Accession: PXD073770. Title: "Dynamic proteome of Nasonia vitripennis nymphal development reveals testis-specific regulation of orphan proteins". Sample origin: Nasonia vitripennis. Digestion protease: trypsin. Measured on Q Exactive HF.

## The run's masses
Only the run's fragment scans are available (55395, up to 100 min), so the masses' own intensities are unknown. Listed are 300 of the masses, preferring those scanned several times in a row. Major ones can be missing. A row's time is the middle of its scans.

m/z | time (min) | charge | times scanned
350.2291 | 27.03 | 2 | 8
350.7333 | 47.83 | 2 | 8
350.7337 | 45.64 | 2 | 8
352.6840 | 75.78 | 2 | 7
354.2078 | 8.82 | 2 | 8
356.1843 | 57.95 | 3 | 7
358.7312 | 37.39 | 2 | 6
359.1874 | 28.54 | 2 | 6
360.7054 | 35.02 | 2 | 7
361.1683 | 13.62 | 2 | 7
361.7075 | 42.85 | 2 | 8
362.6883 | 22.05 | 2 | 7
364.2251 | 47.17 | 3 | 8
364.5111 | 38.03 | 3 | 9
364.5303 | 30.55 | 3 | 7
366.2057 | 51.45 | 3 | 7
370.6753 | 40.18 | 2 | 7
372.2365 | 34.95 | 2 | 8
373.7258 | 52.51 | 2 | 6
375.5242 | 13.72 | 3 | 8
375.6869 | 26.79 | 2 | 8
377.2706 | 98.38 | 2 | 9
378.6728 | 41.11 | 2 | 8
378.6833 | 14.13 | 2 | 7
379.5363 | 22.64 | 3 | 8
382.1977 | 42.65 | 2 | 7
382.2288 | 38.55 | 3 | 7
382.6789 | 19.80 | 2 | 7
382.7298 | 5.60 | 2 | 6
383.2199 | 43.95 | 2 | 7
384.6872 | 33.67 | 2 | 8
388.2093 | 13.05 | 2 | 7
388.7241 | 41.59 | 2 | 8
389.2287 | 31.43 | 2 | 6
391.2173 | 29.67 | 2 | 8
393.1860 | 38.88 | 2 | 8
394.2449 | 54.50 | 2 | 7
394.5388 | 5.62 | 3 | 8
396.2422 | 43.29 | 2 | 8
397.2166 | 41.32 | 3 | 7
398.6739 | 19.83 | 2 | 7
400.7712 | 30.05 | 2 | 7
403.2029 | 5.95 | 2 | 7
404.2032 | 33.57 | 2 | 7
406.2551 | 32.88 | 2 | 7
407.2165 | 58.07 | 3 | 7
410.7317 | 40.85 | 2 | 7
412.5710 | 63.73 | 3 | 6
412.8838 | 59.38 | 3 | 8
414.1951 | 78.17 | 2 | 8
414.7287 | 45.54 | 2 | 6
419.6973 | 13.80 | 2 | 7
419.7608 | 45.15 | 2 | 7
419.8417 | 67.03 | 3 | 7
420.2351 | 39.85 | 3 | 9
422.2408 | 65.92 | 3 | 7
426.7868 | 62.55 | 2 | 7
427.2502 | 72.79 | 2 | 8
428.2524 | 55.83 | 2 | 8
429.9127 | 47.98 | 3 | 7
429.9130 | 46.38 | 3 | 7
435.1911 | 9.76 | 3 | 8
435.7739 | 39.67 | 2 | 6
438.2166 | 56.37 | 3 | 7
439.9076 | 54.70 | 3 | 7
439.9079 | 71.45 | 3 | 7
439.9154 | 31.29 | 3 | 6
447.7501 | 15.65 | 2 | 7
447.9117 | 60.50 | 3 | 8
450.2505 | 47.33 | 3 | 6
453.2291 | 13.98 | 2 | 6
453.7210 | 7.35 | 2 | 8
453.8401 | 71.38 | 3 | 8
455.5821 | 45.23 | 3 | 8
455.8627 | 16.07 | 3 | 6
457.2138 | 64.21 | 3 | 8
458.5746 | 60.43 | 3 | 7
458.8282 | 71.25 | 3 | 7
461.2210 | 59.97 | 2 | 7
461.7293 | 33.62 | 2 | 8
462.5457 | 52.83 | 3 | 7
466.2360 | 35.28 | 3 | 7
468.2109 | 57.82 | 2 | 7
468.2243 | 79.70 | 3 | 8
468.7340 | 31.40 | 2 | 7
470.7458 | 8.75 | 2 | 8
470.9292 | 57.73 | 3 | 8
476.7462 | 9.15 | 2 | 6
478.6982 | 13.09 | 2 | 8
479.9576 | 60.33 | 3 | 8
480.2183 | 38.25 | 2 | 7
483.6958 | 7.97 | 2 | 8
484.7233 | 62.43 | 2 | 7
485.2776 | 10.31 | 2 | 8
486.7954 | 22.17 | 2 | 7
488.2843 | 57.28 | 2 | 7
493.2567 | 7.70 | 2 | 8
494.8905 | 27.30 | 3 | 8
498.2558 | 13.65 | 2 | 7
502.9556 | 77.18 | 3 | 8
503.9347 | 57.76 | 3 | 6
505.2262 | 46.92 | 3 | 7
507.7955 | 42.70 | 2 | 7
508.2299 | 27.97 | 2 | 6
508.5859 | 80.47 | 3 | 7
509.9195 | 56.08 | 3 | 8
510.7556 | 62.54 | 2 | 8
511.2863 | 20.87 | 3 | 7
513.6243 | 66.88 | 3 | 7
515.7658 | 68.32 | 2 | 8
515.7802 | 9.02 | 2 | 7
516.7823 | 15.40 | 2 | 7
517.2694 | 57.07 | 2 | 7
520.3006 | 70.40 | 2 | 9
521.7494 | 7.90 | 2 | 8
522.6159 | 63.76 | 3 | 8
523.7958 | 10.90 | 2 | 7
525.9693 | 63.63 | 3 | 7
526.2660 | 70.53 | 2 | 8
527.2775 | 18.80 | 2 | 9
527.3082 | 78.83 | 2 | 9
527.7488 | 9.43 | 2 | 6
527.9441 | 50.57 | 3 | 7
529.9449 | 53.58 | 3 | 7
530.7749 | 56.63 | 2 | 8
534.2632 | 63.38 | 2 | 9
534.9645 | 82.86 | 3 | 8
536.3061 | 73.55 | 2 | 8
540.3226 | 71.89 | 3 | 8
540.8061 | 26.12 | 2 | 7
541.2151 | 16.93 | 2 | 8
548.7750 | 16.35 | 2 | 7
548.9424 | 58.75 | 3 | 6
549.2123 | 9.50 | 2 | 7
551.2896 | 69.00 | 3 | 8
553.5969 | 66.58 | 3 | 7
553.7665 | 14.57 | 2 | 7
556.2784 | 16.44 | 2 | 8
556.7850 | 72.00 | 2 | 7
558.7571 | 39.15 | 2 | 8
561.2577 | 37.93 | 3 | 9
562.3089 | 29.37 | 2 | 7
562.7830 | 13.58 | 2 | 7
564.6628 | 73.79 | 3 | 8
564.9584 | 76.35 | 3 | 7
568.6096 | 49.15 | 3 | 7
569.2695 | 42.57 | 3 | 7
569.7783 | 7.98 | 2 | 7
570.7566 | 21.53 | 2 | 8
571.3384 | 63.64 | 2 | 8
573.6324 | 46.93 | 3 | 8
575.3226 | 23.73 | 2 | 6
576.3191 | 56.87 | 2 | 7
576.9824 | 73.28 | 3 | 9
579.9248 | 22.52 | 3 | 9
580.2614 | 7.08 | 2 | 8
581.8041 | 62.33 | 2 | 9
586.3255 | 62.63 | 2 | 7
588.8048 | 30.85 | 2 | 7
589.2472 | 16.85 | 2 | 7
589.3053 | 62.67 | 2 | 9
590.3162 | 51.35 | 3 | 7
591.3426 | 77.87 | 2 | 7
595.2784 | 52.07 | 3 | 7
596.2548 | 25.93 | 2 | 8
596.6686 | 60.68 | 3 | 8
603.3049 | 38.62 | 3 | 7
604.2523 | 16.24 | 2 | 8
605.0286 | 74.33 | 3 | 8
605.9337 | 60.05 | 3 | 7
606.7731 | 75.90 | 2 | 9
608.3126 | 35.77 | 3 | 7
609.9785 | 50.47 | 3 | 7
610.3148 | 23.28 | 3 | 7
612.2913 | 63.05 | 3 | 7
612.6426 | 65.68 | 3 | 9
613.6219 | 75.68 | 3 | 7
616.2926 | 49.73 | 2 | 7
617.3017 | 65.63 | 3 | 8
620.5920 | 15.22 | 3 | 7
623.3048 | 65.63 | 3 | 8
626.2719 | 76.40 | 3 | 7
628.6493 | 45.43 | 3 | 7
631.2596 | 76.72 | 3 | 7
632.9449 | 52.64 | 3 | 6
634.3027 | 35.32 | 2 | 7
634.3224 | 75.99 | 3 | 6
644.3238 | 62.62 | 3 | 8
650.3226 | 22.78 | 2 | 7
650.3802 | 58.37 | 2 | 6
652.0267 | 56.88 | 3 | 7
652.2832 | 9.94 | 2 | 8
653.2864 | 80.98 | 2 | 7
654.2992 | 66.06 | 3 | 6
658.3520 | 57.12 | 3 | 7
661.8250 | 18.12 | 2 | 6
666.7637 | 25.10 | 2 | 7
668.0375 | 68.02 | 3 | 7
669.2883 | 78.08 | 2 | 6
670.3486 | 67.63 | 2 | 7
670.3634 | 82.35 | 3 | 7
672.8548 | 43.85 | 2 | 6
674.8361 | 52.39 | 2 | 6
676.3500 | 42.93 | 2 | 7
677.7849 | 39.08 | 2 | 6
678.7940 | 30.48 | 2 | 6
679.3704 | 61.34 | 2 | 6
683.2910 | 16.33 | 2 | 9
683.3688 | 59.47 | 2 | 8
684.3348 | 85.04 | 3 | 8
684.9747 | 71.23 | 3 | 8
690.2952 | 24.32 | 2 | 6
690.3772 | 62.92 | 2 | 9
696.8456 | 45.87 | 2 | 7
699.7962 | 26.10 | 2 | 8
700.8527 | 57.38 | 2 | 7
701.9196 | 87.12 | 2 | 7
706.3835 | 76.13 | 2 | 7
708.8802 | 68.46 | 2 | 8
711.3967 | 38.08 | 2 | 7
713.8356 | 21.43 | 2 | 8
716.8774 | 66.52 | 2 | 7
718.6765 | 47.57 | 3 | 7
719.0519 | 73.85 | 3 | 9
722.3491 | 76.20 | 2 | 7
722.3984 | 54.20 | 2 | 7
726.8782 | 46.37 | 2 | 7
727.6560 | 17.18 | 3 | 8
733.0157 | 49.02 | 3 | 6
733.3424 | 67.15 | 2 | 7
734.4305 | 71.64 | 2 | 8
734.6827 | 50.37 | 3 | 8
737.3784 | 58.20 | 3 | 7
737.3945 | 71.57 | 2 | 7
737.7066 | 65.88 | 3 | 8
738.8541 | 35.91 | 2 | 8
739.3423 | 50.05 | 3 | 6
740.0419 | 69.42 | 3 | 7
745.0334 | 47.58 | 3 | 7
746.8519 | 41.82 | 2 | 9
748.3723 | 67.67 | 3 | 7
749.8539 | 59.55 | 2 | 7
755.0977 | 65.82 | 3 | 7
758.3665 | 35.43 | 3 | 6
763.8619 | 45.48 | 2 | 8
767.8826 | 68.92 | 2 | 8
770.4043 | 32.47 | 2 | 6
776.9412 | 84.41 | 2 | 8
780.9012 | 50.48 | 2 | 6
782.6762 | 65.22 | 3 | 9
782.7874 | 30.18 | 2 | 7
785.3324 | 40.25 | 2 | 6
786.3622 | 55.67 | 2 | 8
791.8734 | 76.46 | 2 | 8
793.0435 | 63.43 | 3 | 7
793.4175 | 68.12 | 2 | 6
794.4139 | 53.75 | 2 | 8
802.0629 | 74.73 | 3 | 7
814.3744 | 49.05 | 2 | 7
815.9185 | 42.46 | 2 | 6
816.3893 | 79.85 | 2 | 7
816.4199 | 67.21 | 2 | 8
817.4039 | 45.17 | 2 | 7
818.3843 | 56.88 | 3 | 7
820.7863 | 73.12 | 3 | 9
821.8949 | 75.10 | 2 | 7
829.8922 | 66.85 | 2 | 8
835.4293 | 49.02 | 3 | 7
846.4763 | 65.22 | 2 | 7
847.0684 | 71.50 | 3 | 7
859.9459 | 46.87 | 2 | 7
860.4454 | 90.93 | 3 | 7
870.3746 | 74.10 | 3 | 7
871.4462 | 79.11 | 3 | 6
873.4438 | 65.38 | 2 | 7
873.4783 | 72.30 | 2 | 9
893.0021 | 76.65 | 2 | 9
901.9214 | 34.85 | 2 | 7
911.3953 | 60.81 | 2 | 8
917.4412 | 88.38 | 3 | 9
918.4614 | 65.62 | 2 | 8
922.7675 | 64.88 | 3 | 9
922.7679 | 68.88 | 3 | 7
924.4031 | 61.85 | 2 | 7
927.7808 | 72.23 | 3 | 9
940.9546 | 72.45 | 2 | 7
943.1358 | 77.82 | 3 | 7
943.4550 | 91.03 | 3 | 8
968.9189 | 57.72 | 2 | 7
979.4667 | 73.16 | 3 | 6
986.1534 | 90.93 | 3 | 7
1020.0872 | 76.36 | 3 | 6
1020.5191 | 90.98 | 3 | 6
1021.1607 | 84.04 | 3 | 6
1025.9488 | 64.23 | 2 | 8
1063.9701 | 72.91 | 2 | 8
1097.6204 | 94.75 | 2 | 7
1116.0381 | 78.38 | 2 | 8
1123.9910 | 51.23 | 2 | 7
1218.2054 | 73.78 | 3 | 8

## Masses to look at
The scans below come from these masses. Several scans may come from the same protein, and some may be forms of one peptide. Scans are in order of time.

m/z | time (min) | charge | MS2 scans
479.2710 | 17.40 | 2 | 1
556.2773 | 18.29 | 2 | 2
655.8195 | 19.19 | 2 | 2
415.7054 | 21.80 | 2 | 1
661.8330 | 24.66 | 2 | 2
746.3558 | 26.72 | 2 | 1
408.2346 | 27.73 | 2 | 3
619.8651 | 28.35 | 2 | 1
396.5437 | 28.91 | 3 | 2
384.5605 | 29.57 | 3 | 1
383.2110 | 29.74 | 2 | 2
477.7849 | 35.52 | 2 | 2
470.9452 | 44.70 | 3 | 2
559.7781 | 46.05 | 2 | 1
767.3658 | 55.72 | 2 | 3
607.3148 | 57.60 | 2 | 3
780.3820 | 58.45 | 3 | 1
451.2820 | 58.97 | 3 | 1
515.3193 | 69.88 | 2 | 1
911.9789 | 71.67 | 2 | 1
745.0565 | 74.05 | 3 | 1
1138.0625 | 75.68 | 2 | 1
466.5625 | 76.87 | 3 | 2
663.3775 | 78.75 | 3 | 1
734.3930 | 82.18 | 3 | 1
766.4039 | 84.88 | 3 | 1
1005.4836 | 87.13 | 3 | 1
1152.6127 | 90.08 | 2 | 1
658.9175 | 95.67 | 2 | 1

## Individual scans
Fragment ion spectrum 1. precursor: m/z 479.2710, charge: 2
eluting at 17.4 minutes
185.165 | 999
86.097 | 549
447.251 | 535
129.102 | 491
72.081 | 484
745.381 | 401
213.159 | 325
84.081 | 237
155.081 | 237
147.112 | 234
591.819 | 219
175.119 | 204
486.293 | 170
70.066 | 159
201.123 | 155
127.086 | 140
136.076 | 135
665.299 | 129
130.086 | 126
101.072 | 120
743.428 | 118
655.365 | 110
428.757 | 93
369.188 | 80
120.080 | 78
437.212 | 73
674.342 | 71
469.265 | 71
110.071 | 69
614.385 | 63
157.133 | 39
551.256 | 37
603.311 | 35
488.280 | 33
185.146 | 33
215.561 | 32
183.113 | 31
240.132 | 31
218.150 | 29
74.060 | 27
Sequence: VIAADQNVK
Confidence in the match: confident
Explained peaks: {"147.112": "y1", "488.280": "y4", "603.311": "y5", "674.342": "y6", "745.381": "y7", "213.159": "b2", "129.102": "y1-H2O", "130.086": "y1-NH3", "185.165": "a2", "72.081": "Imm-V", "84.081": "Imm-K-NH3", "86.097": "Imm-L/I", "101.072": "Imm-Q"}

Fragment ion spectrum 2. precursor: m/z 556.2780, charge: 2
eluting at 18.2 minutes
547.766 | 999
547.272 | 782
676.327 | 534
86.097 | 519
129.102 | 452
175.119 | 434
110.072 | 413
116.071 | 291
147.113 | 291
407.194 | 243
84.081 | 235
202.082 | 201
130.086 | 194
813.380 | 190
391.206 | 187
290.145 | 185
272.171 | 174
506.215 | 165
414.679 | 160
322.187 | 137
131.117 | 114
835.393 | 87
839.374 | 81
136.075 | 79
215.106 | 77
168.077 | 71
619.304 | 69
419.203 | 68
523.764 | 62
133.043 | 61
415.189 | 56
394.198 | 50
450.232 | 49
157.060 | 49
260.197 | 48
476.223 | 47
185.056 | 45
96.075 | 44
Sequence: QGLHGISEDR
Confidence in the match: confident
Explained peaks: {"175.119": "y1", "290.145": "y2", "506.215": "y4", "619.304": "y5", "676.327": "y6", "813.380": "y7", "407.194": "y7++", "168.077": "b2-H2O", "419.203": "b4-NH3", "476.223": "b5-NH3", "547.272": "prec-H2O++", "547.766": "prec-NH3++", "86.097": "Imm-L/I", "110.072": "Imm-H"}

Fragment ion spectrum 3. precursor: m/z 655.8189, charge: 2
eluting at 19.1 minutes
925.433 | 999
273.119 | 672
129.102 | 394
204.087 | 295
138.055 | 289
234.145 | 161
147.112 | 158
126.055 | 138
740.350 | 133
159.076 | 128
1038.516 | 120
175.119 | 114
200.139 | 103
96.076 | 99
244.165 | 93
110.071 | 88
Sequence: TGNIGQSNYAASK
Confidence in the match: confident
Explained peaks: {"147.112": "y1", "234.145": "y2", "740.350": "y7", "925.433": "y9", "1038.516": "y10", "159.076": "b2", "273.119": "b3", "129.102": "y1-H2O"}

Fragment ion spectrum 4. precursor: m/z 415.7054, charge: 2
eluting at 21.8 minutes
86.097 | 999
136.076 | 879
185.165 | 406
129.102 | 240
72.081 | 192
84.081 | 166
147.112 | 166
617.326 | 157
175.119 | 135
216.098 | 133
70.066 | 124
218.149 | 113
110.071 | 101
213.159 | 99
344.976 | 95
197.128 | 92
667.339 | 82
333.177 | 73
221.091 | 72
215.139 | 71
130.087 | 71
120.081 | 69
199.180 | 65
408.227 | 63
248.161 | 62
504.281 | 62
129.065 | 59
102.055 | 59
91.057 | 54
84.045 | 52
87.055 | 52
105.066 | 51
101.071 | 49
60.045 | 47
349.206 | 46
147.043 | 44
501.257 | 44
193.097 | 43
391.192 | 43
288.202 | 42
Sequence: YGNFTTK
Confidence in the match: confident
Explained peaks: {"147.112": "y1", "248.161": "y2", "349.206": "y3", "667.339": "y6", "221.091": "b2", "129.102": "y1-H2O", "130.087": "y1-NH3", "193.097": "a2", "84.081": "Imm-K-NH3", "87.055": "Imm-N", "120.081": "Imm-F", "136.076": "Imm-Y"}

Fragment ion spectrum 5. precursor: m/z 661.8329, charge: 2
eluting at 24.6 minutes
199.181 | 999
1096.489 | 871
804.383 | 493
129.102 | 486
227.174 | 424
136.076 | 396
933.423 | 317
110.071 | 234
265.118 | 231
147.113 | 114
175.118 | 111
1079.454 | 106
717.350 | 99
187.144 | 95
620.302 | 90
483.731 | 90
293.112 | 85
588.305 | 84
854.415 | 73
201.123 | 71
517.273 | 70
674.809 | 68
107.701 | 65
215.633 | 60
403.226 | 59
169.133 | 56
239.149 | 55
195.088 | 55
Sequence: IIYESEANQQK
Confidence in the match: confident
Explained peaks: {"147.113": "y1", "403.226": "y3", "517.273": "y4", "588.305": "y5", "717.350": "y6", "804.383": "y7", "933.423": "y8", "1096.489": "y9", "227.174": "b2", "129.102": "y1-H2O", "1079.454": "y9-NH3", "199.181": "a2", "265.118": "int YE-CO", "293.112": "int YE", "136.076": "Imm-Y"}

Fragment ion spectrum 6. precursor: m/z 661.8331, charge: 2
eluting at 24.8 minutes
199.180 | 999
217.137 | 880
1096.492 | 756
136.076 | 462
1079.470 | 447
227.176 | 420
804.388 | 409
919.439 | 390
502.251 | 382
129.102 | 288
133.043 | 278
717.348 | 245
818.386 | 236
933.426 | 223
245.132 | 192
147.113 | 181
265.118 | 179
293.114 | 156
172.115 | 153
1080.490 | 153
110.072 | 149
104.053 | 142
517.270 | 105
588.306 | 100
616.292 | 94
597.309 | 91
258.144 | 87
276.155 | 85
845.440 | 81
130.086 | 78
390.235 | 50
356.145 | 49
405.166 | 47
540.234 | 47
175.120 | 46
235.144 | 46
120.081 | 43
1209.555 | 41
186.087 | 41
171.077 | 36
Same precursor as scan 5 and at about the same time. Recurring here: that scan's b2, y1, y4, y5, y6, y7, y8 and y9.
Sequence: IIYESEANQQK
Confidence in the match: confident
Explained peaks: {"147.113": "y1", "517.270": "y4", "588.306": "y5", "717.348": "y6", "804.388": "y7", "933.426": "y8", "1096.492": "y9", "1209.555": "y10", "227.176": "b2", "390.235": "b3", "129.102": "y1-H2O", "130.086": "y1-NH3", "258.144": "y2-NH3", "1079.470": "y9-NH3", "540.234": "y9-NH3++", "199.180": "a2", "186.087": "int AN", "265.118": "int YE-CO", "293.114": "int YE", "136.076": "Imm-Y"}
Probable second peptide in the scan: MLC(cam)TTTNPEEK (2+, m/z 662.30): b2 245.132, y2 276.155, y4 502.251, y5 616.292, y7 818.386, y8 919.439

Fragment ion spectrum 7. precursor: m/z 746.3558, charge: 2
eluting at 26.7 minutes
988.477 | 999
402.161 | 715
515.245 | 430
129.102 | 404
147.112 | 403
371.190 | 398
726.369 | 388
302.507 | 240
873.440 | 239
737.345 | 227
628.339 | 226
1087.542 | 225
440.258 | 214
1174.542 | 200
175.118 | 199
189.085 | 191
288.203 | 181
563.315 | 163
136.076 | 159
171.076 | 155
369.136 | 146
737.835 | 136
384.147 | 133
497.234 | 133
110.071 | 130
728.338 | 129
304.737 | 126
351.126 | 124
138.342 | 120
Sequence: ESTSVDFYSSNKK
Confidence in the match: fairly confident
Explained peaks: {"147.112": "y1", "563.315": "y5", "726.369": "y6", "873.440": "y7", "988.477": "y8", "1087.542": "y9", "129.102": "y1-H2O", "189.085": "a2", "737.345": "prec-H2O++", "737.835": "prec-NH3++", "136.076": "Imm-Y"}

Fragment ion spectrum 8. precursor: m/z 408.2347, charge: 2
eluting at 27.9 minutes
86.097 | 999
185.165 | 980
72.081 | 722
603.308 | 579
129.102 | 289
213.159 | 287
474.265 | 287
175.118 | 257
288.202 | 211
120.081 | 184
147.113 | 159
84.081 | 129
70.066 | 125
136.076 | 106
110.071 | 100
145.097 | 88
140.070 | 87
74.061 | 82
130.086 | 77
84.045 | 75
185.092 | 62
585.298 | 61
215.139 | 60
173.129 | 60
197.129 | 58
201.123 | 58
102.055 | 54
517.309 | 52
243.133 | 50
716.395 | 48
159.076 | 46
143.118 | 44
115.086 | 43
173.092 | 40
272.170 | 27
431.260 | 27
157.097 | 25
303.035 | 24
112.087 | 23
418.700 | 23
Sequence: VLEGEIR
Confidence in the match: confident
Explained peaks: {"175.118": "y1", "288.202": "y2", "474.265": "y4", "603.308": "y5", "716.395": "y6", "213.159": "b2", "585.298": "y5-H2O", "185.165": "a2", "215.139": "int LE-CO", "243.133": "int LE", "72.081": "Imm-V", "84.045": "Imm-E-H2O", "86.097": "Imm-L/I", "102.055": "Imm-E", "112.087": "Imm-R-NH3"}

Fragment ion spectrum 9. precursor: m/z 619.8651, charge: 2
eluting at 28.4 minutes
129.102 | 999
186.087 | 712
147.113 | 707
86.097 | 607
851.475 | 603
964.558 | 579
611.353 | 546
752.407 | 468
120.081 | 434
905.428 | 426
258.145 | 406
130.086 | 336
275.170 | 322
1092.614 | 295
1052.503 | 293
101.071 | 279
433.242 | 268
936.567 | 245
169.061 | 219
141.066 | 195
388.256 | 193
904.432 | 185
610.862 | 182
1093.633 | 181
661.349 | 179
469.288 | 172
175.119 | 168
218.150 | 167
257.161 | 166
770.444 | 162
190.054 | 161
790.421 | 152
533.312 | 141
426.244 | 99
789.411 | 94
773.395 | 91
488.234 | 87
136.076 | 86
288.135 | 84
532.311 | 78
Sequence: QRLAPGEVLQK
Confidence in the match: confident
Explained peaks: {"147.113": "y1", "275.170": "y2", "388.256": "y3", "770.444": "y7", "469.288": "b4", "752.407": "b7", "851.475": "b8", "426.244": "b8++", "964.558": "b9", "1092.614": "b10", "129.102": "y1-H2O", "130.086": "y1-NH3", "257.161": "y2-H2O", "258.145": "y2-NH3", "1093.633": "y10-NH3", "101.071": "a1", "936.567": "a9", "610.862": "prec-H2O++", "611.353": "prec-NH3++", "86.097": "Imm-L/I"}
Probable second peptide in the scan: ANFDQEVNTAK (2+, m/z 618.80): b2 186.087, y2 218.150, y4 433.242, y5 532.311, y6 661.349, y7 789.411, y8 904.432

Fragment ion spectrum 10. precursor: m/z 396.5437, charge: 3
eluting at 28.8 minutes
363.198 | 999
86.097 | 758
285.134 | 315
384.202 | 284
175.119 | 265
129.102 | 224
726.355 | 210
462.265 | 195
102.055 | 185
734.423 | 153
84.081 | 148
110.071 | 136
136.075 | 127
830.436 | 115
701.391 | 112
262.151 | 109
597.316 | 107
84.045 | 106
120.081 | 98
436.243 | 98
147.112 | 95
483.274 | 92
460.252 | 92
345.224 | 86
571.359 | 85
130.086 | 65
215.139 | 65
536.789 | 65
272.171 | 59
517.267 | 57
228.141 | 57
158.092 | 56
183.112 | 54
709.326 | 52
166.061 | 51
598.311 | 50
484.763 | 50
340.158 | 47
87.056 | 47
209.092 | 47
Sequence: FHVVNEVTSR
Confidence in the match: confident
Explained peaks: {"175.119": "y1", "262.151": "y2", "363.198": "y3", "462.265": "y4", "285.134": "b2", "384.202": "b3", "483.274": "b4", "597.316": "b5", "726.355": "b6", "158.092": "y1-NH3", "709.326": "b6-NH3", "84.045": "Imm-E-H2O", "87.056": "Imm-N", "102.055": "Imm-E", "110.071": "Imm-H", "120.081": "Imm-F"}

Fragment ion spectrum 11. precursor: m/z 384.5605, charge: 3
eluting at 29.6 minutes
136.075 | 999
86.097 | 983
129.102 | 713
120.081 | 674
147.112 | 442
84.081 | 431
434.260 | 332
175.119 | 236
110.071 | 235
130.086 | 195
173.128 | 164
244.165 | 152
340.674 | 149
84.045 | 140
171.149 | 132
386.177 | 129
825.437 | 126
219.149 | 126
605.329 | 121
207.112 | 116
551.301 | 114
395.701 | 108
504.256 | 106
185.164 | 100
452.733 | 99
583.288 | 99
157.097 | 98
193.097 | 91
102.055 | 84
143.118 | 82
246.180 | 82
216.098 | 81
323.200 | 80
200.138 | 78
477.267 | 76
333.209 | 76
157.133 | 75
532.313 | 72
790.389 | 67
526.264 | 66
Sequence: VVKDYITSVK
Confidence in the match: confident
Explained peaks: {"147.112": "y1", "246.180": "y2", "333.209": "y3", "434.260": "y4", "825.437": "y7", "477.267": "y8++", "605.329": "b5", "129.102": "y1-H2O", "130.086": "y1-NH3", "171.149": "a2", "84.081": "Imm-K-NH3", "86.097": "Imm-L/I", "136.075": "Imm-Y"}

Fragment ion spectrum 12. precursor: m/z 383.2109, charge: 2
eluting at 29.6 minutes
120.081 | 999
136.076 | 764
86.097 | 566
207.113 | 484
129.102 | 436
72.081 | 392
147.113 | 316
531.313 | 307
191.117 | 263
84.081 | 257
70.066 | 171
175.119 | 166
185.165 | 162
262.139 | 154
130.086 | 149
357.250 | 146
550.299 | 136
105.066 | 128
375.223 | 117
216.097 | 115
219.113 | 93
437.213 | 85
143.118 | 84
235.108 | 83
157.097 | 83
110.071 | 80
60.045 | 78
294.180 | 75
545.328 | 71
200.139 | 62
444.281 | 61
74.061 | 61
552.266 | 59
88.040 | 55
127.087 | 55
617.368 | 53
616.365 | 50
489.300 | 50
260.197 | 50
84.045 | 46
Sequence: AYGVLDK
Confidence in the match: fairly confident
Explained peaks: {"147.113": "y1", "262.139": "y2", "375.223": "y3", "531.313": "y5", "235.108": "b2", "129.102": "y1-H2O", "130.086": "y1-NH3", "207.113": "a2", "157.097": "int GV", "72.081": "Imm-V", "84.081": "Imm-K-NH3", "86.097": "Imm-L/I", "88.040": "Imm-D", "136.076": "Imm-Y"}
Probable second peptide in the scan: FATSPLK (2+, m/z 382.22): b2 219.113, y2 260.197, y3 357.250, y4 444.281, y5 545.328, y6 616.365

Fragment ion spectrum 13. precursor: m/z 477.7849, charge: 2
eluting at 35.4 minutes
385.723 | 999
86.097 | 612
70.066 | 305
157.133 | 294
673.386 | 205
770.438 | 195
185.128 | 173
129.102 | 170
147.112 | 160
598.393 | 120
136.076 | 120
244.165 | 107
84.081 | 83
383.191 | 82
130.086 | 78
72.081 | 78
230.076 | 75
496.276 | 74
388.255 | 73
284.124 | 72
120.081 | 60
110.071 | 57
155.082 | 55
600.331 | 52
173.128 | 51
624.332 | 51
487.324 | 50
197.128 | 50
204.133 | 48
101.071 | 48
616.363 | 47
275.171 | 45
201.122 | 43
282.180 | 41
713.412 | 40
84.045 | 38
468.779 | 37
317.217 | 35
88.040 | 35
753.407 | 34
Against scan 9, the neutral mass is about 284.16 Da lighter. The peaks in common include that scan's y1, y2, y3 and y7. Moved by the same mass: that scan's b4 to 185.128 (b2 here).
Sequence: LAPGEVLQK
Confidence in the match: confident
Explained peaks: {"147.112": "y1", "275.171": "y2", "388.255": "y3", "487.324": "y4", "244.165": "y4++", "616.363": "y5", "673.386": "y6", "770.438": "y7", "385.723": "y7++", "185.128": "b2", "282.180": "b3", "129.102": "y1-H2O", "130.086": "y1-NH3", "753.407": "y7-NH3", "157.133": "a2", "468.779": "prec-H2O++", "155.082": "int PG", "284.124": "int PGE", "383.191": "int PGEV", "496.276": "int PGEVL", "624.332": "int PGEVLQ", "70.066": "Imm-P", "72.081": "Imm-V", "84.045": "Imm-E-H2O", "84.081": "Imm-K-NH3", "86.097": "Imm-L/I", "101.071": "Imm-Q"}

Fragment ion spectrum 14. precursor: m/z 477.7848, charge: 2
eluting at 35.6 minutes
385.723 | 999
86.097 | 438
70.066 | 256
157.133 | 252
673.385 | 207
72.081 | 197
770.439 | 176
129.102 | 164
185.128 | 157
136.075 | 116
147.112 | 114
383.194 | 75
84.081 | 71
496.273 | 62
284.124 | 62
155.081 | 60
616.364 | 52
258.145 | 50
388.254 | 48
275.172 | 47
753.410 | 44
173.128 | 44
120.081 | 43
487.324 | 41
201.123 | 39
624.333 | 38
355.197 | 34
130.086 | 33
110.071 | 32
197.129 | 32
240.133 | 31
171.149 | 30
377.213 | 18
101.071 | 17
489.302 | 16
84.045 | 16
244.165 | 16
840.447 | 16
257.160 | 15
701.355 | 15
The same precursor as scan 13 and at about the same time. Recurring here: that scan's y2, y3, y4, y4++, y5, y6, y7 and y7++.
Sequence: LAPGEVLQK
Confidence in the match: confident
Explained peaks: {"147.112": "y1", "275.172": "y2", "388.254": "y3", "487.324": "y4", "244.165": "y4++", "616.364": "y5", "673.385": "y6", "770.439": "y7", "385.723": "y7++", "185.128": "b2", "129.102": "y1-H2O", "130.086": "y1-NH3", "257.160": "y2-H2O", "258.145": "y2-NH3", "753.410": "y7-NH3", "377.213": "y7-NH3++", "157.133": "a2", "155.081": "int PG", "284.124": "int PGE", "383.194": "int PGEV", "496.273": "int PGEVL", "624.333": "int PGEVLQ", "70.066": "Imm-P", "72.081": "Imm-V", "84.045": "Imm-E-H2O", "84.081": "Imm-K-NH3", "86.097": "Imm-L/I", "101.071": "Imm-Q"}

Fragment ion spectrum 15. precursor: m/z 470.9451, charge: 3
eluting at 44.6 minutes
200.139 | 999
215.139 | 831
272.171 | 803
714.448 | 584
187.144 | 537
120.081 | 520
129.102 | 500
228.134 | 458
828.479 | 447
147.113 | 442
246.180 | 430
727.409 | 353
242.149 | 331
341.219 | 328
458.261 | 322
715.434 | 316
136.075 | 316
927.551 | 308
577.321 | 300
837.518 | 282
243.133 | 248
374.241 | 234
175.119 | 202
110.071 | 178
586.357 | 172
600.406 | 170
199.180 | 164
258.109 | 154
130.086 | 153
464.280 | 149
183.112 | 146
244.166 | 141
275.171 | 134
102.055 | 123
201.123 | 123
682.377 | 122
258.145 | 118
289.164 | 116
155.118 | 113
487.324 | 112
Sequence: LEGAIVIEKPDVK
Confidence in the match: confident
Explained peaks: {"147.113": "y1", "246.180": "y2", "458.261": "y4", "586.357": "y5", "828.479": "y7", "927.551": "y8", "464.280": "y8++", "243.133": "b2", "129.102": "y1-H2O", "130.086": "y1-NH3", "215.139": "a2", "242.149": "int GAI", "258.109": "int EGA", "341.219": "int GAIV", "102.055": "Imm-E"}

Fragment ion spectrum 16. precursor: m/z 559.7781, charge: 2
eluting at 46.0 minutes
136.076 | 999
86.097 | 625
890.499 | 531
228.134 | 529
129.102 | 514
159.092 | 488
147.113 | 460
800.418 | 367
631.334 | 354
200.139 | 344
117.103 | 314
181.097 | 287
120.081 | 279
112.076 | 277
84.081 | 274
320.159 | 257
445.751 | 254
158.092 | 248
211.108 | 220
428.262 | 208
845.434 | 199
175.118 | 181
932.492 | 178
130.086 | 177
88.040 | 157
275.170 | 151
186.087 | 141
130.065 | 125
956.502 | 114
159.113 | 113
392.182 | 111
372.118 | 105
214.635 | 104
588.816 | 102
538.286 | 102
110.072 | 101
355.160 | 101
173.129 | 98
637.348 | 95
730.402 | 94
Sequence: WSDVAGLDGAK
Confidence in the match: confident
Explained peaks: {"147.113": "y1", "275.170": "y3", "631.334": "y7", "730.402": "y8", "845.434": "y9", "129.102": "y1-H2O", "130.086": "y1-NH3", "200.139": "y2-H2O", "228.134": "int VAG", "84.081": "Imm-K-NH3", "86.097": "Imm-L/I", "88.040": "Imm-D", "159.092": "Imm-W"}

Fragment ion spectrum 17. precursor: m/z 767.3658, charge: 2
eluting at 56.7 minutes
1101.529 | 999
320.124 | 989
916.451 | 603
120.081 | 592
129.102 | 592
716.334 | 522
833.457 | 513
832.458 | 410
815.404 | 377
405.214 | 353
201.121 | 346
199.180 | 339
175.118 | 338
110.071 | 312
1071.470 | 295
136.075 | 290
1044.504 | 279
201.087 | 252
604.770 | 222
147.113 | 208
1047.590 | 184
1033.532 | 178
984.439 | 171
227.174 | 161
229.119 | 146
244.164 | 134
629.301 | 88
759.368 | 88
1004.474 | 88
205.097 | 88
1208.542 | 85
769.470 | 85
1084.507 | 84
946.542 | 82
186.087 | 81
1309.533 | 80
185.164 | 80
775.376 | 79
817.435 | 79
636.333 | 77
Sequence: FGDIGQTVSYQYR
Confidence in the match: fairly confident
Explained peaks: {"175.118": "y1", "629.301": "y4", "716.334": "y5", "815.404": "y6", "916.451": "y7", "1044.504": "y8", "1101.529": "y9", "205.097": "b2", "320.124": "b3", "1084.507": "y9-NH3", "186.087": "int GQ", "201.121": "int TV", "229.119": "int DI", "120.081": "Imm-F", "136.075": "Imm-Y"}

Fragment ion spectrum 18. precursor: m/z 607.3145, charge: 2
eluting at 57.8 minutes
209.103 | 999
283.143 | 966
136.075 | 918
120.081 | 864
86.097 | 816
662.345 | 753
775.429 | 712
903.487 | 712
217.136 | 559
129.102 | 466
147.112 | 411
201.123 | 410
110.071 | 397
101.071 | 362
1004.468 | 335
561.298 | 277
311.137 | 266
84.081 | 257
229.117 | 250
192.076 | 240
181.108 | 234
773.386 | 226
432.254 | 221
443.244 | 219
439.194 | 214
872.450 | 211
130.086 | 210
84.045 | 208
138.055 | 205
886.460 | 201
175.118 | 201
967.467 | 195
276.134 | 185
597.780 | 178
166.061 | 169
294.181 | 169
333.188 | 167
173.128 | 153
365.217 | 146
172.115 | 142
Sequence: YFQLTEVASR
Confidence in the match: confident
Explained peaks: {"175.118": "y1", "333.188": "y3", "432.254": "y4", "561.298": "y5", "662.345": "y6", "775.429": "y7", "903.487": "y8", "311.137": "b2", "439.194": "b3", "886.460": "y8-NH3", "443.244": "y8-H2O++", "283.143": "a2", "201.123": "int EV-CO", "229.117": "int EV", "276.134": "int FQ", "84.045": "Imm-E-H2O", "86.097": "Imm-L/I", "101.071": "Imm-Q", "120.081": "Imm-F", "136.075": "Imm-Y"}

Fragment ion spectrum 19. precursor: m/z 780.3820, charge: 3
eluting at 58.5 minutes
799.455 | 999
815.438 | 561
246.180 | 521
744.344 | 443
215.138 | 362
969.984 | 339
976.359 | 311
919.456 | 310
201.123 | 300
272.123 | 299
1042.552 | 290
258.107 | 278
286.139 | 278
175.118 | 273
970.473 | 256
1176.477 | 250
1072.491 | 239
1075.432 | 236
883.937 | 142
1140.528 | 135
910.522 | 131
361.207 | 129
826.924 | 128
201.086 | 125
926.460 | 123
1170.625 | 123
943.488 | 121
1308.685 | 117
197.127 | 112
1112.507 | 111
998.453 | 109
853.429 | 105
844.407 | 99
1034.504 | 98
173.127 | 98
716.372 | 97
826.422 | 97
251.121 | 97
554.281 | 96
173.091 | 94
Sequence: AAEETADTLEGSEHVPVEIDVK
Confidence in the match: fairly confident
Explained peaks: {"246.180": "y2", "361.207": "y3", "799.455": "y7", "1308.685": "y12", "826.422": "y15++", "883.937": "y16++", "919.456": "y17++", "969.984": "y18++", "1034.504": "y19++", "272.123": "b3", "554.281": "int PVEID", "826.924": "y15++ iso1"}

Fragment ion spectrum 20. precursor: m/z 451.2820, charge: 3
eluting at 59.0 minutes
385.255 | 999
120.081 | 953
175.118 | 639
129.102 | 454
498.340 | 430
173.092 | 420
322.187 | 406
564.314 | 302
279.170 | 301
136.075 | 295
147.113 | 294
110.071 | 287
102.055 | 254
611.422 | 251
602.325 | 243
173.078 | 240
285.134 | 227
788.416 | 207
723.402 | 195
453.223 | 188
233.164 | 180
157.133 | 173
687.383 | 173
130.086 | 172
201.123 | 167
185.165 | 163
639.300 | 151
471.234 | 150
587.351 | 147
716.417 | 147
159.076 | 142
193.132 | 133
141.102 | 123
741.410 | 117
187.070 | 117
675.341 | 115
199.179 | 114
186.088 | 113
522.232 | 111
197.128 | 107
Sequence: EALKEAVILPLR
Confidence in the match: fairly confident
Explained peaks: {"175.118": "y1", "385.255": "y3", "193.132": "y3++", "498.340": "y4", "611.422": "y5", "741.410": "b7", "723.402": "b7-H2O", "102.055": "a1", "173.092": "a2"}

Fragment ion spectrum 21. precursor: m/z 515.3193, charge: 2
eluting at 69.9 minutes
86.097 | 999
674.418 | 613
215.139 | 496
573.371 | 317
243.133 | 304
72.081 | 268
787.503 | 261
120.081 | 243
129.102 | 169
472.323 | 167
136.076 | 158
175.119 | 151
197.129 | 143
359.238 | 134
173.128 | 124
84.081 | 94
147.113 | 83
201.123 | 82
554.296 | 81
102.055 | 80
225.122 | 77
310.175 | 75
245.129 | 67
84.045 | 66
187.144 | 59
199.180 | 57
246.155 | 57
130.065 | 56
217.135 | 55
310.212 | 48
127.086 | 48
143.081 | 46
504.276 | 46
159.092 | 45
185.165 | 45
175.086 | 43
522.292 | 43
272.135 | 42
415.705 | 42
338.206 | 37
Sequence: ELITTILAR
Confidence in the match: confident
Explained peaks: {"175.119": "y1", "246.155": "y2", "359.238": "y3", "472.323": "y4", "573.371": "y5", "674.418": "y6", "787.503": "y7", "243.133": "b2", "225.122": "b2-H2O", "338.206": "b3-H2O", "102.055": "a1", "215.139": "a2", "84.045": "Imm-E-H2O", "86.097": "Imm-L/I"}

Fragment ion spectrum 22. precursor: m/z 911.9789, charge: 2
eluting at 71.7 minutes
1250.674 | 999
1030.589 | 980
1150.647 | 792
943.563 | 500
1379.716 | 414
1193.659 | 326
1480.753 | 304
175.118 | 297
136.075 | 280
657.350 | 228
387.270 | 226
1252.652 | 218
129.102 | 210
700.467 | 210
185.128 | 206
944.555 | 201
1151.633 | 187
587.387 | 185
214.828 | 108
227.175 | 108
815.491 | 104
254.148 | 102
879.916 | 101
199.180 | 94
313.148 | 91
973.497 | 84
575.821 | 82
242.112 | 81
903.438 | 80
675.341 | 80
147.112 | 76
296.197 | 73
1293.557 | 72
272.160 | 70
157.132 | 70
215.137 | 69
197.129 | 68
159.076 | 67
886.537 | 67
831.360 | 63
Sequence: LASATEGYSGADISIIVR
Confidence in the match: confident
Explained peaks: {"175.118": "y1", "387.270": "y3", "587.387": "y5", "700.467": "y6", "815.491": "y7", "886.537": "y8", "943.563": "y9", "1030.589": "y10", "1193.659": "y11", "1250.674": "y12", "1379.716": "y13", "1480.753": "y14", "185.128": "b2", "272.160": "b3", "254.148": "b3-H2O", "157.132": "a2", "159.076": "int AS", "199.180": "int II-CO", "227.175": "int II", "136.075": "Imm-Y"}

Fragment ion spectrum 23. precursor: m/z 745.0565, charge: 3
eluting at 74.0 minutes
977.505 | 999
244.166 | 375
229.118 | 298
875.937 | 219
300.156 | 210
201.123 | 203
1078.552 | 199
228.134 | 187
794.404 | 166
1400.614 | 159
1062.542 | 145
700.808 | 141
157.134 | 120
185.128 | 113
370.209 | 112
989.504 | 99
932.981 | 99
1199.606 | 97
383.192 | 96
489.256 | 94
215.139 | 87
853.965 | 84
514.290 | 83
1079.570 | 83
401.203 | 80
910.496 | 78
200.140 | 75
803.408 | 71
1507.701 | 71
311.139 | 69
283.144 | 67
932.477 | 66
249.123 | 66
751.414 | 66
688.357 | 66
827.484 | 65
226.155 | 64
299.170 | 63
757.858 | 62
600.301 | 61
Sequence: AALNLYTSSLHFQVSEVEPK
Confidence in the match: fairly confident
Explained peaks: {"244.166": "y2", "688.357": "y6", "1062.542": "y9", "1199.606": "y10", "600.301": "y10++", "794.404": "y14++", "875.937": "y15++", "932.477": "y16++", "989.504": "y17++", "370.209": "b4", "226.155": "y2-H2O", "299.170": "int ALN", "932.981": "y16++ iso1"}

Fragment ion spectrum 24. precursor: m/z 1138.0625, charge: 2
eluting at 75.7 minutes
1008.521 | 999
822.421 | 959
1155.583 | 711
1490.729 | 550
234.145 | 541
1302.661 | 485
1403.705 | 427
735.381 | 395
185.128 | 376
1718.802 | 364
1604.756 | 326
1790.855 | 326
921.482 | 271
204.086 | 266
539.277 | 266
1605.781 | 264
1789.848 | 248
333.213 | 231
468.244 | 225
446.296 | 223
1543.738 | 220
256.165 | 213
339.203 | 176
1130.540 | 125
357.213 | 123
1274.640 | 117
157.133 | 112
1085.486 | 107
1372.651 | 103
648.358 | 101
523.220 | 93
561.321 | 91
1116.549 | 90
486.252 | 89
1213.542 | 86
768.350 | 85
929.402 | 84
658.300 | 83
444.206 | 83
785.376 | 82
Sequence: ALATEANNSTFFSVSSSDLVSK
Confidence in the match: confident
Explained peaks: {"234.145": "y2", "333.213": "y3", "446.296": "y4", "561.321": "y5", "648.358": "y6", "735.381": "y7", "822.421": "y8", "921.482": "y9", "1008.521": "y10", "1155.583": "y11", "1302.661": "y12", "1403.705": "y13", "1490.729": "y14", "1604.756": "y15", "1718.802": "y16", "1789.848": "y17", "185.128": "b2", "256.165": "b3", "357.213": "b4", "486.252": "b5", "785.376": "b8", "339.203": "b4-H2O", "468.244": "b5-H2O", "539.277": "b6-H2O", "768.350": "b8-NH3", "157.133": "a2", "1790.855": "y17 iso1"}

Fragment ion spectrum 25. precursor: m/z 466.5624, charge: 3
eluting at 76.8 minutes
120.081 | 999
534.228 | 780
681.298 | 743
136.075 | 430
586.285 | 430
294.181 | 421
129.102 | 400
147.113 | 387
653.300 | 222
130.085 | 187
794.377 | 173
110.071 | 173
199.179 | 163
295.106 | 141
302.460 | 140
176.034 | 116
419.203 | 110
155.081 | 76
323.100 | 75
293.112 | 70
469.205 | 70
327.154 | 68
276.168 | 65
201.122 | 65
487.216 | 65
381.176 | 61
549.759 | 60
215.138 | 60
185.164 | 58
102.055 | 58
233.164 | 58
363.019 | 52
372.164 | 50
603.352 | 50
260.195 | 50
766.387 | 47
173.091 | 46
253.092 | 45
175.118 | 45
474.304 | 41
Sequence: no reliable match

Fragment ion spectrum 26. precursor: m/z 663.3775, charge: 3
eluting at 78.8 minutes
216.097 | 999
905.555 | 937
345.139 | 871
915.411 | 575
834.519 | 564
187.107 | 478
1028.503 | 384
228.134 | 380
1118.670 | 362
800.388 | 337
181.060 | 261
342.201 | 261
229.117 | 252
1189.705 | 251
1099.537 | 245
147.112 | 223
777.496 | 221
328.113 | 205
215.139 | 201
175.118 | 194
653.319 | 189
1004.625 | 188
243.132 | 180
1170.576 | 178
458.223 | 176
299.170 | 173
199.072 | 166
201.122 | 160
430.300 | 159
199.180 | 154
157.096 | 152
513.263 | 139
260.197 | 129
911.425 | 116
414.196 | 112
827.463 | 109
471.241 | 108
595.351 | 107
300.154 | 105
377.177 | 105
Sequence: SQEIIDLANVAGPHIAVLK
Confidence in the match: confident
Explained peaks: {"147.112": "y1", "260.197": "y2", "430.300": "y4", "777.496": "y7", "834.519": "y8", "905.555": "y9", "1004.625": "y10", "1118.670": "y11", "1189.705": "y12", "595.351": "y12++", "216.097": "b2", "345.139": "b3", "458.223": "b4", "199.072": "b2-NH3", "328.113": "b3-NH3", "201.122": "int ID-CO", "215.139": "int EI-CO", "229.117": "int ID", "243.132": "int EI", "300.154": "int DLA", "342.201": "int IID", "414.196": "int DLAN", "471.241": "int EIID"}
Probable second peptide in the scan: GVAALDFYLSDR (2+, m/z 663.84): b2 157.096, y1 175.118, b3 228.134, b4 299.170, y3 377.177, y5 653.319, y6 800.388, y8 1028.503, y9 1099.537, y10 1170.576

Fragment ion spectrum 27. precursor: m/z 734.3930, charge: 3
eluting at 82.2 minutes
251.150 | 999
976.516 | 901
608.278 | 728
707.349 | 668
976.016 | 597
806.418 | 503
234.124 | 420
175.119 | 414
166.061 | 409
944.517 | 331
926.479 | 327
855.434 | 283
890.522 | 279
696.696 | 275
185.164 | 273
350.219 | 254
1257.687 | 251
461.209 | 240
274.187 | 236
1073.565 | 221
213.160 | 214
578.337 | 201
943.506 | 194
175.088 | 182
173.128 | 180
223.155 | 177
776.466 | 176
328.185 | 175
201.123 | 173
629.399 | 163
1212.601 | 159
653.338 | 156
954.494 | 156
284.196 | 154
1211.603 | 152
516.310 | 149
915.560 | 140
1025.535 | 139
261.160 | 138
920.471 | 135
Sequence: IHVDIIDDFDKNFIQQLK
Confidence in the match: fairly confident
Explained peaks: {"516.310": "y4", "629.399": "y5", "776.466": "y6", "890.522": "y7", "926.479": "y15++", "976.016": "y16++", "696.696": "y17+++", "251.150": "b2", "350.219": "b3", "578.337": "b5", "223.155": "a2", "328.185": "int VDI", "976.516": "y16++ iso1"}

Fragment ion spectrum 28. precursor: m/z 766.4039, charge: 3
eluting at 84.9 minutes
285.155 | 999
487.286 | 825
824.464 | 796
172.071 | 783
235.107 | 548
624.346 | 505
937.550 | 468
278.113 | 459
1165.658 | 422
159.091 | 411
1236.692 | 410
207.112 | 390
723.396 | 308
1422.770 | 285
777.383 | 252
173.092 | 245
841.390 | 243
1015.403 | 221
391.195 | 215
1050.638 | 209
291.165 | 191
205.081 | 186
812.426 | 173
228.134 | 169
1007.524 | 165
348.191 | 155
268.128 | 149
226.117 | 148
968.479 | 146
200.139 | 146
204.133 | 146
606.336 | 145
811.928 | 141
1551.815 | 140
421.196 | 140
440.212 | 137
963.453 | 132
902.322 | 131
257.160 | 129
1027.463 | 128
Sequence: NGIYNIAEWADLITVHPVSGK
Confidence in the match: confident
Explained peaks: {"204.133": "y2", "291.165": "y3", "487.286": "y5", "624.346": "y6", "824.464": "y8", "937.550": "y9", "1165.658": "y11", "1236.692": "y12", "1422.770": "y13", "1551.815": "y14", "811.928": "y15++", "172.071": "b2", "285.155": "b3", "606.336": "y6-H2O", "268.128": "b3-NH3", "257.160": "a3", "200.139": "int NI-CO", "228.134": "int NI", "278.113": "int YN", "391.195": "int IYN", "159.091": "Imm-W", "812.426": "y15++ iso1"}

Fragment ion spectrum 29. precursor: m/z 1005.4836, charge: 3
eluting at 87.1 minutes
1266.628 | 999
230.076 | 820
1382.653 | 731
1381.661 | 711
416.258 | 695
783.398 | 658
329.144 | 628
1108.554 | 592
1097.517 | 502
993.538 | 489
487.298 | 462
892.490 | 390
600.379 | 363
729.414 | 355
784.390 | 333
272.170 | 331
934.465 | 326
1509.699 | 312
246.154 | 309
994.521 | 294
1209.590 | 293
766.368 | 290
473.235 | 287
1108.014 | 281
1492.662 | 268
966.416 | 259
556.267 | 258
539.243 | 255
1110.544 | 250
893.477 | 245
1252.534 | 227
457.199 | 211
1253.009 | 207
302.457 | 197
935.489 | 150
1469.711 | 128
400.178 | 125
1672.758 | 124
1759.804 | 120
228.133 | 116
Sequence: DNVAGVNLPVFESYQDGTDTYELAGLAR
Confidence in the match: confident
Explained peaks: {"246.154": "y2", "416.258": "y4", "487.298": "y5", "600.379": "y6", "729.414": "y7", "892.490": "y8", "993.538": "y9", "1108.554": "y10", "1209.590": "y11", "1266.628": "y12", "1381.661": "y13", "1509.699": "y14", "1672.758": "y15", "1759.804": "y16", "230.076": "b2", "329.144": "b3", "400.178": "b4", "457.199": "b5", "556.267": "b6", "783.398": "b8", "1492.662": "y14-NH3", "1108.014": "y20-NH3++", "539.243": "b6-NH3", "766.368": "b8-NH3", "228.133": "int NL", "473.235": "int PVFE", "1382.653": "y13 iso1"}

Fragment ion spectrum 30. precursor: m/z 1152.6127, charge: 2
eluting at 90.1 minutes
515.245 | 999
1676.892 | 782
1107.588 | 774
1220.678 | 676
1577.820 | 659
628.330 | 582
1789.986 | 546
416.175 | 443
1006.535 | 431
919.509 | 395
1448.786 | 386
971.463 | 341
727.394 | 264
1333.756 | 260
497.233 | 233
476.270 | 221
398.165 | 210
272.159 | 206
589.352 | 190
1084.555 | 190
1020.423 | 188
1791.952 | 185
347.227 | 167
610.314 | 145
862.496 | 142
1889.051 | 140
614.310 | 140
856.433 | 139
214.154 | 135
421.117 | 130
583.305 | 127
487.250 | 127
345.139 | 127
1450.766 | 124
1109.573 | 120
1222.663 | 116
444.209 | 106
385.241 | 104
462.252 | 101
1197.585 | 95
Sequence: AGDTAVIVEDIITSGSSVIETVK
Confidence in the match: confident
Explained peaks: {"347.227": "y3", "476.270": "y4", "589.352": "y5", "862.496": "y8", "919.509": "y9", "1006.535": "y10", "1107.588": "y11", "1220.678": "y12", "1333.756": "y13", "1448.786": "y14", "1577.820": "y15", "1676.892": "y16", "1789.986": "y17", "1889.051": "y18", "345.139": "b4", "416.175": "b5", "515.245": "b6", "628.330": "b7", "727.394": "b8", "856.433": "b9", "971.463": "b10", "1084.555": "b11", "398.165": "b5-H2O", "497.233": "b6-H2O", "610.314": "b7-H2O", "487.250": "a6", "272.159": "int TAV", "385.241": "int TAVI"}

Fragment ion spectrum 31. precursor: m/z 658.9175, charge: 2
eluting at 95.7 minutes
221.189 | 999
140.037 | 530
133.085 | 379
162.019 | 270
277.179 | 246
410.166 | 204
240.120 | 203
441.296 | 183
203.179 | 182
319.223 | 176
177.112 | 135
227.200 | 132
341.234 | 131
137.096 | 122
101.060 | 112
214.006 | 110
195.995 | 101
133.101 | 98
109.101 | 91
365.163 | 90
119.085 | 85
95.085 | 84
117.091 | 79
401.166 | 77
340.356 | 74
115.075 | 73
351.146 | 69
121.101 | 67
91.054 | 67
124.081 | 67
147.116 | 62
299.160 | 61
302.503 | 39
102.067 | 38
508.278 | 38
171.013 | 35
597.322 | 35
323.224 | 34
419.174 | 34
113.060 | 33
Sequence: unidentified

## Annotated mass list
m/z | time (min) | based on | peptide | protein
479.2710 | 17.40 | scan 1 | VIAADQNVK | (3R)-3-hydroxyacyl-CoA dehydrogenase (A0A7M7QZZ2)
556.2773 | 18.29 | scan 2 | QGLHGISEDR | Uridine 5'-monophosphate synthase (A0A7M7GGZ4)
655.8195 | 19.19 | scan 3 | TGNIGQSNYAASK | (3R)-3-hydroxyacyl-CoA dehydrogenase (A0A7M7QZZ2)
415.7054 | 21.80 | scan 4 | YGNFTTK | Uridine 5'-monophosphate synthase (A0A7M7GGZ4)
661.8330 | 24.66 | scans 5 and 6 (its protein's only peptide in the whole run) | IIYESEANQQK | Tubulin-specific chaperone A (A0A7M6UWT4) (rests on one peptide)
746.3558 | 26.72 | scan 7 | ESTSVDFYSSNKK | N-terminal amino-acid N(alpha)-acetyltransferase NatA (A0A7M7QN92)
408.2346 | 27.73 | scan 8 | VLEGEIR | Lipocalin/cytosolic fatty-acid binding domain-containing protein (A0A7M6UFL2)
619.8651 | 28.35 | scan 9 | QRLAPGEVLQK | Lipocalin/cytosolic fatty-acid binding domain-containing protein (A0A7M6UFL2)
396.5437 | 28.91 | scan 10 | FHVVNEVTSR | Lipocalin/cytosolic fatty-acid binding domain-containing protein (A0A7M6UFL2)
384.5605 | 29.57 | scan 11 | VVKDYITSVK | Uridine 5'-monophosphate synthase (A0A7M7GGZ4)
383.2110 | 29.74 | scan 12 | AYGVLDK | Lipocalin/cytosolic fatty-acid binding domain-containing protein (A0A7M6UFL2)
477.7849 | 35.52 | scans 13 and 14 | LAPGEVLQK | Lipocalin/cytosolic fatty-acid binding domain-containing protein (A0A7M6UFL2)
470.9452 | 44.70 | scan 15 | LEGAIVIEKPDVK | vesicle-fusing ATPase (A0A7M7H6P5)
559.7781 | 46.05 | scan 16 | WSDVAGLDGAK | vesicle-fusing ATPase (A0A7M7H6P5)
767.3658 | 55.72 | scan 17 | FGDIGQTVSYQYR | Uridine 5'-monophosphate synthase (A0A7M7GGZ4)
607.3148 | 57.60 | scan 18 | YFQLTEVASR | Lipocalin/cytosolic fatty-acid binding domain-containing protein (A0A7M6UFL2)
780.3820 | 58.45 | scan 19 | AAEETADTLEGSEHVPVEIDVK | (3R)-3-hydroxyacyl-CoA dehydrogenase (A0A7M7QZZ2)
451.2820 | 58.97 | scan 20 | EALKEAVILPLR | vesicle-fusing ATPase (A0A7M7H6P5)
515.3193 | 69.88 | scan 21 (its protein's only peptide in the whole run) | ELITTILAR | AP complex subunit sigma (A0A7M7G8E2) (rests on one peptide)
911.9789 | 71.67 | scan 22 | LASATEGYSGADISIIVR | vesicle-fusing ATPase (A0A7M7H6P5)
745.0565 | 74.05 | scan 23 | AALNLYTSSLHFQVSEVEPK | N-terminal amino-acid N(alpha)-acetyltransferase NatA (A0A7M7QN92)
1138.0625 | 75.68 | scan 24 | ALATEANNSTFFSVSSSDLVSK | vesicle-fusing ATPase (A0A7M7H6P5)
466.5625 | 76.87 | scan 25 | not assigned | -
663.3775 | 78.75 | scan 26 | SQEIIDLANVAGPHIAVLK | Uridine 5'-monophosphate synthase (A0A7M7GGZ4)
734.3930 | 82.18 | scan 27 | IHVDIIDDFDKNFIQQLK | Uridine 5'-monophosphate synthase (A0A7M7GGZ4)
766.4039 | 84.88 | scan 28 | NGIYNIAEWADLITVHPVSGK | Uridine 5'-monophosphate synthase (A0A7M7GGZ4)
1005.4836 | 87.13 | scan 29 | DNVAGVNLPVFESYQDGTDTYELAGLAR | Uncharacterized protein (A0A7M7G1U6)
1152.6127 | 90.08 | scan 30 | AGDTAVIVEDIITSGSSVIETVK | Uridine 5'-monophosphate synthase (A0A7M7GGZ4)
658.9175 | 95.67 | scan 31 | not assigned | -

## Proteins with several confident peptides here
- Scans 1, 3 and 19: 3 peptides of (3R)-3-hydroxyacyl-CoA dehydrogenase (A0A7M7QZZ2). These scans cover residues 35-65 and 151-163 of its 250 residues.
- Scans 2, 4, 11, 17, 26, 27, 28 and 30: 8 peptides of Uridine 5'-monophosphate synthase (100123466, A0A7M7GGZ4). These scans cover residues 20-26, 110-132, 191-200, 251-287, 303-336 and 344-353 of its 469 residues.
- Scans 7 and 23: 2 peptides of N-terminal amino-acid N(alpha)-acetyltransferase NatA (A0A7M7QN92). These scans cover residues 141-160 and 187-199 of its 205 residues.
- Scans 8, 9, 10, 12, 13, 14 and 18: 6 peptides of Lipocalin/cytosolic fatty-acid binding domain-containing protein (A0A7M6UFL2). These scans cover residues 51-60, 74-83, 90-96 and 156-173 of its 398 residues.
- Scans 15, 16, 20, 22 and 24: 5 peptides of vesicle-fusing ATPase (100118923, A0A7M7H6P5). These scans cover residues 117-152, 183-204 and 326-343 of its 441 residues.